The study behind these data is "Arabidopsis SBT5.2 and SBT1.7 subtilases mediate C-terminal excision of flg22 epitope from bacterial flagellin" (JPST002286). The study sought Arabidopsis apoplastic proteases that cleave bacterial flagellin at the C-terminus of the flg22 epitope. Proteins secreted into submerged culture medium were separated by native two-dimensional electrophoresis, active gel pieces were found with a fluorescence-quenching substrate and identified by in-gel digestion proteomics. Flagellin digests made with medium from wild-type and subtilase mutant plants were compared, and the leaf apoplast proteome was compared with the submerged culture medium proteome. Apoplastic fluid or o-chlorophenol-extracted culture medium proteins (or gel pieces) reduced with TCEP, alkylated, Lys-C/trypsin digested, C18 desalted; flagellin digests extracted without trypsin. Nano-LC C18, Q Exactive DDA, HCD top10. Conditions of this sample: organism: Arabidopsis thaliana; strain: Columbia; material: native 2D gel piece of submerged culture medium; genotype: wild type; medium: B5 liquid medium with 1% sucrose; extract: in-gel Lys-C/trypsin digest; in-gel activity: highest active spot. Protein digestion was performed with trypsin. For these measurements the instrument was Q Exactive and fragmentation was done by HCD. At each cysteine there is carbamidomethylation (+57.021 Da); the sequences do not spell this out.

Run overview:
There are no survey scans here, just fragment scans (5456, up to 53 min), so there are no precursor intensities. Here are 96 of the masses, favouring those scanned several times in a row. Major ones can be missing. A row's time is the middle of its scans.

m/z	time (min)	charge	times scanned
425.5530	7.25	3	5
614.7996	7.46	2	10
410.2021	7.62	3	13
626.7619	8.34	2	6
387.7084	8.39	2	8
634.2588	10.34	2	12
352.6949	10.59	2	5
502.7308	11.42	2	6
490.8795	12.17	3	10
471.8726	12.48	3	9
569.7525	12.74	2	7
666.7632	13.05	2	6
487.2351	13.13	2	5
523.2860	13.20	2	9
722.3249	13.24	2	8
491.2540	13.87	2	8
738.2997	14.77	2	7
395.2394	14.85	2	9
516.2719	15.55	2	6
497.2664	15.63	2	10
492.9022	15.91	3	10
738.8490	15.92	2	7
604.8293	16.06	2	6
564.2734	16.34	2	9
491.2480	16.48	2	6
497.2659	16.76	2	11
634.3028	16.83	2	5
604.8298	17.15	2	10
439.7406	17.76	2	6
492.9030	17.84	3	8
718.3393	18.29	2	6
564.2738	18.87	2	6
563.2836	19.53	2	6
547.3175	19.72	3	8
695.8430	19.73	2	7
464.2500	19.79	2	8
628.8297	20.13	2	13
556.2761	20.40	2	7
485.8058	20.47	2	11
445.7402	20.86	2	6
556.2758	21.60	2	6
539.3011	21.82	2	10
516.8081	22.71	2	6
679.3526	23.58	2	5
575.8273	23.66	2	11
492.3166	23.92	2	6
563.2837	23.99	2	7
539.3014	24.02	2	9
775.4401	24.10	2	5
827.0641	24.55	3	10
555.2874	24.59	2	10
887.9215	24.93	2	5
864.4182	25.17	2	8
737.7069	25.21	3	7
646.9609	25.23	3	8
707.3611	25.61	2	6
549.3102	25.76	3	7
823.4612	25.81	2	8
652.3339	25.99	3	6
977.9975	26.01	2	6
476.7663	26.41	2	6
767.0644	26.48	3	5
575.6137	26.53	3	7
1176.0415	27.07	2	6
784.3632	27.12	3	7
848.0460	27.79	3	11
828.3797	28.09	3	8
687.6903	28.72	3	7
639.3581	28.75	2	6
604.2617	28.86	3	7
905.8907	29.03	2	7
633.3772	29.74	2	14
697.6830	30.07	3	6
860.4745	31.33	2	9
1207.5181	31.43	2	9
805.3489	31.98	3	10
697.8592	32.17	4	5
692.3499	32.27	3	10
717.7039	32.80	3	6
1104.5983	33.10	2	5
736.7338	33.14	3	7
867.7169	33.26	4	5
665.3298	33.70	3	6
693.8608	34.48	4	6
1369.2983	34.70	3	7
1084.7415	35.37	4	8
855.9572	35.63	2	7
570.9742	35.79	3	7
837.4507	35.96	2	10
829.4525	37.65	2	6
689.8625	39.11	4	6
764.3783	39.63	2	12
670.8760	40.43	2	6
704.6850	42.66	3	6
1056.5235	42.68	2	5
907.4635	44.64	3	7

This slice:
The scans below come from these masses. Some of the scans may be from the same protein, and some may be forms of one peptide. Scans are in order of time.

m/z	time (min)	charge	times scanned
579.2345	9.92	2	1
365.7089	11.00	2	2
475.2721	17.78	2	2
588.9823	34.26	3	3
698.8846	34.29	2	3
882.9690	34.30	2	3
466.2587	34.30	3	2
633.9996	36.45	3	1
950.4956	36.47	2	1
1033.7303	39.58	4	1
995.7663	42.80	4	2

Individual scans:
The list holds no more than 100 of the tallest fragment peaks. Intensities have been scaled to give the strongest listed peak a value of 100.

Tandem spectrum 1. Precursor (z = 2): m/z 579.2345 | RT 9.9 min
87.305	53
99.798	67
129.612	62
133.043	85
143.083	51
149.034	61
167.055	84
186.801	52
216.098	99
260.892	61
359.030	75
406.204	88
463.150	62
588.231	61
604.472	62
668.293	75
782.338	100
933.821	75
Interpreted peaks: y4 at 406.204 | y6 +FD at 668.293 | y7 +N at 782.338 | b2 +TN at 216.098 | immonium C(cam) at 133.043
ID: TNCNFDSSGR [90%]
Source protein: Osmotin-like protein OSM34 (OSM34, P50700, Arabidopsis thaliana)

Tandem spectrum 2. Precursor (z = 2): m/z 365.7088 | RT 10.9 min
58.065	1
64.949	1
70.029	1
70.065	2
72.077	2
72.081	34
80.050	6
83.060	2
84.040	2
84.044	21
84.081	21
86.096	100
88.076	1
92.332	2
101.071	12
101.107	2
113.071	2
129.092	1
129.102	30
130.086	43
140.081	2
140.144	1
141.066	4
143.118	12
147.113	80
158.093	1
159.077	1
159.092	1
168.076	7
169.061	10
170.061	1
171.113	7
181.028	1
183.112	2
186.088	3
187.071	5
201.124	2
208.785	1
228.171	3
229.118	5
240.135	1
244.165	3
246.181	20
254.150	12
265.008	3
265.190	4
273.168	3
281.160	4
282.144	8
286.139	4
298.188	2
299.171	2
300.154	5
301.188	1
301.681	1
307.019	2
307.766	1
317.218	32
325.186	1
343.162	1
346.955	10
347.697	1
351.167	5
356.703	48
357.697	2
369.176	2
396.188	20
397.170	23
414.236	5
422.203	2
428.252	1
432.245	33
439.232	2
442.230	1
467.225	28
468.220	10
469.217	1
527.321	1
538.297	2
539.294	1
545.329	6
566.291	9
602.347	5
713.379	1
Interpreted peaks: y1 +K at 147.113 | y2 +V at 246.181 | y3 +A at 317.218 | y4 +D at 432.245 | y5 +L at 545.329 | y5++ at 273.168 | y6 +G at 602.347 | y6++ at 301.681 | b2 +QG at 186.088 | b3 +L at 299.171 | y1-H2O at 129.102 | y1-NH3 at 130.086 | y2-H2O at 228.171 | y4-H2O at 414.236 | y5-H2O at 527.321 | b2-H2O at 168.076 | b2-NH3 at 169.061 | b3-H2O at 281.160 | b3-NH3 at 282.144 | b4-H2O at 396.188 | b4-NH3 at 397.170 | b5-H2O at 467.225 | b6-H2O at 566.291 | a1 at 101.071 | a2 at 158.093 | precursor-H2O++ at 356.703 | int GL-CO at 143.118 | int DA-CO at 159.077 | int GL at 171.113 | int DA at 187.071 | int LD-CO at 201.124 | int LD at 229.118 | int GLD at 286.139 | int LDA at 300.154 | immonium V at 72.081 | immonium Q-NH3 at 84.044 | immonium K-NH3 at 84.081 | immonium L/I at 86.096 | immonium K at 101.107
ID: QGLDAVK [99%]
Source protein: Glycerophosphodiester phosphodiesterase GDPDL4 (GDPDL4, Q9FJ62, Arabidopsis thaliana)

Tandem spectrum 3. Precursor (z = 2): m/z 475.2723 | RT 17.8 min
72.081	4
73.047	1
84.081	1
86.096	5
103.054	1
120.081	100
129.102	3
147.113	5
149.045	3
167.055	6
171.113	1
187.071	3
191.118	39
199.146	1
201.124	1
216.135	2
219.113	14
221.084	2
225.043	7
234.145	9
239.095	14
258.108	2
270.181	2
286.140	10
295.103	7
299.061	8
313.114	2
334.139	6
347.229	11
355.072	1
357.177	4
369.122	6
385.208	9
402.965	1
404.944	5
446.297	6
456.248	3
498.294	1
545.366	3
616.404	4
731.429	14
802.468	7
Interpreted peaks: y1 +K at 147.113 | y2 +S at 234.145 | y3 +I at 347.229 | y4 +V at 446.297 | y5 +V at 545.366 | y6 +A at 616.404 | y7 +D at 731.429 | y8 +A at 802.468 | b2 +FA at 219.113 | b3 +D at 334.139 | y1-H2O at 129.102 | y2-H2O at 216.135 | a2 at 191.118 | int AV at 171.113 | int AD at 187.071 | int VV at 199.146 | int IS at 201.124 | int ADA at 258.108 | int AVV at 270.181 | int DAV at 286.140 | int ADAV at 357.177 | int DAVV at 385.208 | immonium V at 72.081 | immonium K-NH3 at 84.081 | immonium L/I at 86.096 | immonium F at 120.081
ID: FADAVVISK [99%]
Source protein: Glycerophosphodiester phosphodiesterase GDPDL4 (GDPDL4, Q9FJ62, Arabidopsis thaliana)

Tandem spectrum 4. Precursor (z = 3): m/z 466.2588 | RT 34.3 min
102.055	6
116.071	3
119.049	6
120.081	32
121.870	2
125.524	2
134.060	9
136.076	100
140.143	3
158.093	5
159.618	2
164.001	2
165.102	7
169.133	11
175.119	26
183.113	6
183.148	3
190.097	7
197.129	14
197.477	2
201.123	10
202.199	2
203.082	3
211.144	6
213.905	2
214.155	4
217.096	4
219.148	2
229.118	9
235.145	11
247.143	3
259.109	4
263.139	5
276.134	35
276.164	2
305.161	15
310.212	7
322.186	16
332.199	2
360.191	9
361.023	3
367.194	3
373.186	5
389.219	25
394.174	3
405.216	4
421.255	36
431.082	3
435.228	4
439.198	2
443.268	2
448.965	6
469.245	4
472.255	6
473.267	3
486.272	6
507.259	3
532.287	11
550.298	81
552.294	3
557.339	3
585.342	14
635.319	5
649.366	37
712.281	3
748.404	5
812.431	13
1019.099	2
Interpreted peaks: y1 +R at 175.119 | y2 +F at 322.186 | y3 +V at 421.255 | y4 +E at 550.298 | y5 +V at 649.366 | y6 +Y at 812.431 | b2 +FQ at 276.134 | b3 +L at 389.219 | b4 +P at 486.272 | b5 +V at 585.342 | b6 +Y at 748.404 | y1-NH3 at 158.093 | y2-NH3 at 305.161 | y4-H2O at 532.287 | b2-NH3 at 259.109 | b4-NH3 at 469.245 | int PV-CO at 169.133 | int LP-CO at 183.148 | int PV at 197.129 | int VE-CO at 201.123 | int LP at 211.144 | int VF-CO at 219.148 | int VE at 229.118 | int VY-CO at 235.145 | int VF at 247.143 | int VY at 263.139 | int LPV at 310.212 | int PVY at 360.191 | immonium E at 102.055 | immonium F at 120.081 | immonium Y at 136.076
ID: FQLPVYVEVFR [99%]
Source protein: Glycerophosphodiester phosphodiesterase GDPDL4 (GDPDL4, Q9FJ62, Arabidopsis thaliana)

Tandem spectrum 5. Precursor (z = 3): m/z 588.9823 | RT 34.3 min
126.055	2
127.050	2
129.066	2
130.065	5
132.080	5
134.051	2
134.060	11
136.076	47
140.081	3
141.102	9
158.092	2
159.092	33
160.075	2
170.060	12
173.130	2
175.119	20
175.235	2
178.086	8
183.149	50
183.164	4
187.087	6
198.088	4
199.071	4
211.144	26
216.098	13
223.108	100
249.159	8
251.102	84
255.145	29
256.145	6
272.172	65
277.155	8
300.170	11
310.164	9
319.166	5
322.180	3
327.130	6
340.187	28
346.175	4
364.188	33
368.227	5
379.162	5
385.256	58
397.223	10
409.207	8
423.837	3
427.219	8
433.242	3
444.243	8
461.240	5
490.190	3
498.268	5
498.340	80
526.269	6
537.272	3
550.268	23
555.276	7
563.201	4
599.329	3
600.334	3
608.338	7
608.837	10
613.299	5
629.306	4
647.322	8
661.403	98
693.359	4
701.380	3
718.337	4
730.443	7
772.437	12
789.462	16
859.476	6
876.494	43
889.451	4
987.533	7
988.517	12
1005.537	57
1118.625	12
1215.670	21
Interpreted peaks: y1 +R at 175.119 | y2 +P at 272.172 | y3 +L at 385.256 | y4 +L at 498.340 | y5 +Y at 661.403 | y6 +Q at 789.462 | y7 +S at 876.494 | y8 +E at 1005.537 | y9 +I at 1118.625 | y10 +P at 1215.670 | y10++ at 608.338 | y11++ +W at 701.380 | b2 +SY at 251.102 | b3 +I at 364.188 | b4 +W at 550.268 | b5 +P at 647.322 | b7 +IE at 889.451 | y1-NH3 at 158.092 | y2-NH3 at 255.145 | y3-NH3 at 368.227 | y6-NH3 at 772.437 | y8-H2O at 987.533 | y8-NH3 at 988.517 | y10-H2O++ at 599.329 | b3-H2O at 346.175 | b5-H2O at 629.306 | a2 at 223.108 | int PI-CO at 183.149 | int SQ-H2O at 198.088 | int PI at 211.144 | int SQ at 216.098 | int YI-CO at 249.159 | int YI at 277.155 | int IW at 300.170 | int PIE at 340.187 | int SQY at 379.162 | int IWP at 397.223 | int PIES at 427.219 | int WPIE at 526.269 | int PIESQ at 555.276 | int PIESQY at 718.337 | immonium Y at 136.076 | immonium W at 159.092 | y10++ isotope at 608.837
ID: SYIWPIESQYLLPR [99%]
Source protein: Glycerophosphodiester phosphodiesterase GDPDL4 (GDPDL4, Q9FJ62, Arabidopsis thaliana)

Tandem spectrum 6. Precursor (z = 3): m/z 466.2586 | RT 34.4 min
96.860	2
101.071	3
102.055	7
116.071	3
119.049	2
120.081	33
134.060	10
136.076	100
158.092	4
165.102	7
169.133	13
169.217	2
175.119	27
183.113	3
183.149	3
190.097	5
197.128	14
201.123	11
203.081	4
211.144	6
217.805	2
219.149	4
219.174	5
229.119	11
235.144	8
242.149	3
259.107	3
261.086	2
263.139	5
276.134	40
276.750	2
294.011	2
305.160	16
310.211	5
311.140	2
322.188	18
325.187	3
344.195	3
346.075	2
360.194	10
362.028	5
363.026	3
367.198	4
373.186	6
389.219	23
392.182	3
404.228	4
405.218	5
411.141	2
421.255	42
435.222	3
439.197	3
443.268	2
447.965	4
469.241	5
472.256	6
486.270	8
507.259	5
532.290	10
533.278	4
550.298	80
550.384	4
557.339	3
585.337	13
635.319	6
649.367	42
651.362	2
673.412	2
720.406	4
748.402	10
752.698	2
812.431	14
Same precursor as scan 4 and at about the same time. Shared peaks include scan 4's b5, b6, y1, y2, y3, y4, y5 and y6.
Interpreted peaks: y1 +R at 175.119 | y2 +F at 322.188 | y3 +V at 421.255 | y4 +E at 550.298 | y5 +V at 649.367 | y5++ at 325.187 | y6 +Y at 812.431 | b2 +FQ at 276.134 | b3 +L at 389.219 | b4 +P at 486.270 | b5 +V at 585.337 | b6 +Y at 748.402 | y1-NH3 at 158.092 | y2-NH3 at 305.160 | y3-NH3 at 404.228 | y4-H2O at 532.290 | b2-NH3 at 259.107 | b4-NH3 at 469.241 | a6 at 720.406 | int PV-CO at 169.133 | int LP-CO at 183.149 | int PV at 197.128 | int VE-CO at 201.123 | int LP at 211.144 | int VE at 229.119 | int VY-CO at 235.144 | int QL at 242.149 | int VY at 263.139 | int LPV at 310.211 | int PVY at 360.194 | int YVE at 392.182 | immonium Q at 101.071 | immonium E at 102.055 | immonium F at 120.081 | immonium Y at 136.076
ID: FQLPVYVEVFR [99%]
Source protein: Glycerophosphodiester phosphodiesterase GDPDL4 (GDPDL4, Q9FJ62, Arabidopsis thaliana)

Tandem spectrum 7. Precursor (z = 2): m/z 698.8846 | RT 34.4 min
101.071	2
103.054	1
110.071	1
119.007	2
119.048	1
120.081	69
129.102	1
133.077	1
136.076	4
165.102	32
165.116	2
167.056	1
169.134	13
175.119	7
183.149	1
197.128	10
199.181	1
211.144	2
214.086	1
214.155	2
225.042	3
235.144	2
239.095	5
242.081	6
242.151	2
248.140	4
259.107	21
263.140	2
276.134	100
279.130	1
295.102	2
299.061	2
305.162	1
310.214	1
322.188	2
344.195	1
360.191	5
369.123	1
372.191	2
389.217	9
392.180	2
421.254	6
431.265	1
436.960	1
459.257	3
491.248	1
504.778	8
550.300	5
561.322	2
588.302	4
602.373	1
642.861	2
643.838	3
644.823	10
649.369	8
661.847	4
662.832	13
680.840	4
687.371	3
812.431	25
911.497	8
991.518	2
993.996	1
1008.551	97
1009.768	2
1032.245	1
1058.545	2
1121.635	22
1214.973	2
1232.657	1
The same neutral mass as scan 4, in a different charge state and at about the same time. The peaks in common include scan 4's b2, b3, y1, y2, y3, y4, y5 and y6.
Interpreted peaks: y1 +R at 175.119 | y2 +F at 322.188 | y3 +V at 421.254 | y4 +E at 550.300 | y5 +V at 649.369 | y6 +Y at 812.431 | y7 +V at 911.497 | y8 +P at 1008.551 | y8++ at 504.778 | y9 +L at 1121.635 | y9++ at 561.322 | b2 +FQ at 276.134 | b3 +L at 389.217 | y2-NH3 at 305.162 | y8-NH3 at 991.518 | y10-NH3 at 1232.657 | b2-NH3 at 259.107 | b3-NH3 at 372.191 | b9-NH3 at 1058.545 | a2 at 248.140 | int PV-CO at 169.134 | int LP-CO at 183.149 | int PV at 197.128 | int LP at 211.144 | int QL-CO at 214.155 | int VY-CO at 235.144 | int QL at 242.151 | int VY at 263.140 | int LPV at 310.214 | int PVY at 360.191 | int YVE at 392.180 | int PVYV at 459.257 | int VYVE at 491.248 | int PVYVE at 588.302 | int PVYVEV at 687.371 | immonium Q at 101.071 | immonium F at 120.081 | immonium Y at 136.076
ID: FQLPVYVEVFR [99%]
Source protein: Glycerophosphodiester phosphodiesterase GDPDL4 (GDPDL4, Q9FJ62, Arabidopsis thaliana)

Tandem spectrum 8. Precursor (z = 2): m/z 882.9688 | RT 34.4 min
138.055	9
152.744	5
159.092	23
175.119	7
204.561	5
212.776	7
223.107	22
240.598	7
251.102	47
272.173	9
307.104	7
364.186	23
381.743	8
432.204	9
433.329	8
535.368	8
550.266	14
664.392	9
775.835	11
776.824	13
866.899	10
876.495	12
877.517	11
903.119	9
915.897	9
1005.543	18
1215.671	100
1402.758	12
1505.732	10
The same neutral mass as scan 5, in a different charge state and at about the same time. The peaks in common include that scan's b2, b3, b4, y1, y2, y7, y8 and y10.
Interpreted peaks: y1 +R at 175.119 | y2 +P at 272.173 | y7 at 876.495 | y8 +E at 1005.543 | y10 +PI at 1215.671 | b2 +SY at 251.102 | b3 +I at 364.186 | b4 +W at 550.266 | a2 at 223.107 | immonium W at 159.092
ID: SYIWPIESQYLLPR [99%]
Source protein: Glycerophosphodiester phosphodiesterase GDPDL4 (GDPDL4, Q9FJ62, Arabidopsis thaliana)

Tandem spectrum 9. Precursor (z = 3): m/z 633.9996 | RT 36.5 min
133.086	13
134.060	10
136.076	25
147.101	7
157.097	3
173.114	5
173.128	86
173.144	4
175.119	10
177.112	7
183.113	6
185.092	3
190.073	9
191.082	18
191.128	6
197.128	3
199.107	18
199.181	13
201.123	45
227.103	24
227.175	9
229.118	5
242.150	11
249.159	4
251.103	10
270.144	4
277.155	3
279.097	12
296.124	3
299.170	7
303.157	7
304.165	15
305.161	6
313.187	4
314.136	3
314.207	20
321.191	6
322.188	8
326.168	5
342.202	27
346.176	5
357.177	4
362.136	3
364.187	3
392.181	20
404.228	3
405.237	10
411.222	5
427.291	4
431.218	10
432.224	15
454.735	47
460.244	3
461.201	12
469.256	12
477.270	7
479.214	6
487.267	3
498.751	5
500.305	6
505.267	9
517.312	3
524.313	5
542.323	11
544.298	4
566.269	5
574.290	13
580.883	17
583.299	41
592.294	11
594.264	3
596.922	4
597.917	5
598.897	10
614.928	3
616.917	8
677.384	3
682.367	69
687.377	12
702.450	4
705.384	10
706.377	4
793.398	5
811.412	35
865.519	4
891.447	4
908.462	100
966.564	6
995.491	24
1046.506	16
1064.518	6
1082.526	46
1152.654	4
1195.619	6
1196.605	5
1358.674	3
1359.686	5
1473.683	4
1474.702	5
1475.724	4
Interpreted peaks: y1 +R at 175.119 | y2 +F at 322.188 | y3 +F at 469.256 | y4 +N at 583.299 | y5 +V at 682.367 | y6 +E at 811.412 | y7 +P at 908.462 | y7++ at 454.735 | y8 +S at 995.491 | y9 +S at 1082.526 | y10 +L at 1195.619 | y11 +Y at 1358.674 | b2 +TV at 201.123 | b3 +I at 314.207 | b4 +I at 427.291 | b5 +D at 542.323 | b6 +Y at 705.384 | y2-NH3 at 305.161 | y4-NH3 at 566.269 | y6-H2O at 793.398 | y9-H2O at 1064.518 | b2-H2O at 183.113 | b5-H2O at 524.313 | b6-H2O at 687.377 | a2 at 173.128 | a6 at 677.384 | int SP-CO at 157.097 | int SP at 185.092 | int PE-CO at 199.107 | int II-CO at 199.181 | int PE at 227.103 | int II at 227.175 | int ID at 229.118 | int YL-CO at 249.159 | int DY-CO at 251.103 | int YL at 277.155 | int DY at 279.097 | int SPE-H2O at 296.124 | int SPE at 314.136 | int IID at 342.202 | int YLS-H2O at 346.176 | int YLS at 364.187 | int IDY at 392.181 | int DYLS at 479.214 | int IIDY at 505.267 | immonium Y at 136.076 | y11 isotope at 1359.686
ID: TVIIDYLSSPEVNFFR [99%]
Source protein: Glycerophosphodiester phosphodiesterase GDPDL4 (GDPDL4, Q9FJ62, Arabidopsis thaliana)

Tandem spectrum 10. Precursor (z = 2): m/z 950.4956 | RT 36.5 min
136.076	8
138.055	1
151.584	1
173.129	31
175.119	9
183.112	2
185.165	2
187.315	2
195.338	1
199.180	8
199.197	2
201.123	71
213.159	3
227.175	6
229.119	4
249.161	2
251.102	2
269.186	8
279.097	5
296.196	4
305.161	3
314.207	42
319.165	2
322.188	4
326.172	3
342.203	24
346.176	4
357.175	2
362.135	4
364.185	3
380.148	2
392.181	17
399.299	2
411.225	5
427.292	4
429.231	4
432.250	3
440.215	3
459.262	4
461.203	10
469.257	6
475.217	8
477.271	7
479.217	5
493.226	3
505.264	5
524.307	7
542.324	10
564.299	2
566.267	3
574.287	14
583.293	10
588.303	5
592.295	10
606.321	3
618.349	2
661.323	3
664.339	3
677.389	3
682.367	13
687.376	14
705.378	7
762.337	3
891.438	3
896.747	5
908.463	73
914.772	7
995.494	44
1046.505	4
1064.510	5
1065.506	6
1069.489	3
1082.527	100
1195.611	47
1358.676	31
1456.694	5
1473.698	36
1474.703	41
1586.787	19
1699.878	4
The same neutral mass as scan 9, at another charge and at about the same time. Shared peaks include that scan's y2, y3, y5, y7, y8, y9, y10 and y11.
Interpreted peaks: y1 +R at 175.119 | y2 +F at 322.188 | y3 +F at 469.257 | y5 +VN at 682.367 | y7 +PE at 908.463 | y8 +S at 995.494 | y9 +S at 1082.527 | y10 +L at 1195.611 | y11 +Y at 1358.676 | y12 +D at 1473.698 | y13 +I at 1586.787 | y14 +I at 1699.878 | b2 +TV at 201.123 | b3 +I at 314.207 | b4 +I at 427.292 | b5 +D at 542.324 | b6 +Y at 705.378 | y2-NH3 at 305.161 | y4-NH3 at 566.267 | y7-NH3 at 891.438 | y9-H2O at 1064.510 | y9-NH3 at 1065.506 | b2-H2O at 183.112 | b3-H2O at 296.196 | b5-H2O at 524.307 | b6-H2O at 687.376 | a2 at 173.129 | a4 at 399.299 | a6 at 677.389 | int VI-CO at 185.165 | int II-CO at 199.180 | int VI at 213.159 | int II at 227.175 | int ID at 229.119 | int DY-CO at 251.102 | int DY at 279.097 | int PEV at 326.172 | int IID at 342.203 | int YLS-H2O at 346.176 | int YLS at 364.185 | int IDY at 392.181 | int PEVN at 440.215 | int DYLS at 479.217 | int IIDY at 505.264 | immonium Y at 136.076 | y12 isotope at 1474.703
ID: TVIIDYLSSPEVNFFR [99%]
Source protein: Glycerophosphodiester phosphodiesterase GDPDL4 (GDPDL4, Q9FJ62, Arabidopsis thaliana)

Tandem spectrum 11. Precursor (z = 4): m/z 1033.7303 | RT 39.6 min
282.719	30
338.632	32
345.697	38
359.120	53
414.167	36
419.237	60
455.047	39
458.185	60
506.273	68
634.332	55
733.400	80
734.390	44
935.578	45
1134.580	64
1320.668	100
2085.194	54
Interpreted peaks: y3 +PFR at 419.237 | y4 +S at 506.273 | y5 +Q at 634.332 | y6 +V at 733.400 | y10 at 1134.580 | y12 +GE at 1320.668 | b4 at 359.120 | b5 +V at 458.185
ID: DGADVIDCSLQM[Oxidation]SSDGIPFCLSSINLGESTNVVQSPFR [60%]
Source protein: Glycerophosphodiester phosphodiesterase GDPDL4 (GDPDL4, Q9FJ62, Arabidopsis thaliana), if the peptide is right

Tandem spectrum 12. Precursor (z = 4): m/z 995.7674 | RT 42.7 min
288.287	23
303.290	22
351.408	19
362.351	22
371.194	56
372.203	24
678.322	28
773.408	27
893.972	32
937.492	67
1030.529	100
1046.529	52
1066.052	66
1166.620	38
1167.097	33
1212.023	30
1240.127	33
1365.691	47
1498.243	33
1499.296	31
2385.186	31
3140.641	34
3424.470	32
Interpreted peaks: y9 at 1046.529 | y15++ at 893.972 | y16++ +S at 937.492 | y17++ +W at 1030.529 | y18++ +A at 1066.052 | y26++ at 1498.243 | b4-H2O at 371.194
ID: STTVPEIGSLPGIYSFSLAWSEIQTLRPAIENPYSR [60%]
Source protein: Glycerophosphodiester phosphodiesterase GDPDL4 (GDPDL4, Q9FJ62, Arabidopsis thaliana), if the peptide is right

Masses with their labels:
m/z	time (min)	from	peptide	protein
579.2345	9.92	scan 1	TNCNFDSSGR	OSM34
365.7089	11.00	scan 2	QGLDAVK	GDPDL4
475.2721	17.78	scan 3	FADAVVISK	GDPDL4
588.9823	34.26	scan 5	SYIWPIESQYLLPR	GDPDL4
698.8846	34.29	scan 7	FQLPVYVEVFR	GDPDL4
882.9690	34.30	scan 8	SYIWPIESQYLLPR	GDPDL4
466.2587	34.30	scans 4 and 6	FQLPVYVEVFR	GDPDL4
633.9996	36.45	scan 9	TVIIDYLSSPEVNFFR	GDPDL4
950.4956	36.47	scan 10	TVIIDYLSSPEVNFFR	GDPDL4
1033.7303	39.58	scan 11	DGADVIDCSLQM[Oxidation]SSDGIPFCLSSINLGESTNVVQSPFR (uncertain)	GDPDL4, if the peptide is right
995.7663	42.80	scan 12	STTVPEIGSLPGIYSFSLAWSEIQTLRPAIENPYSR (uncertain)	GDPDL4, if the peptide is right

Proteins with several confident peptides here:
- Scans 2, 3, 4, 5, 6, 7, 8, 9 and 10: 5 peptides of Glycerophosphodiester phosphodiesterase GDPDL4 (GDPDL4, Q9FJ62, Arabidopsis thaliana). These scans cover residues 205-220, 273-286, 515-521, 584-592 and 616-626 of its 766 residues. Scans 11 and 12 may belong here too.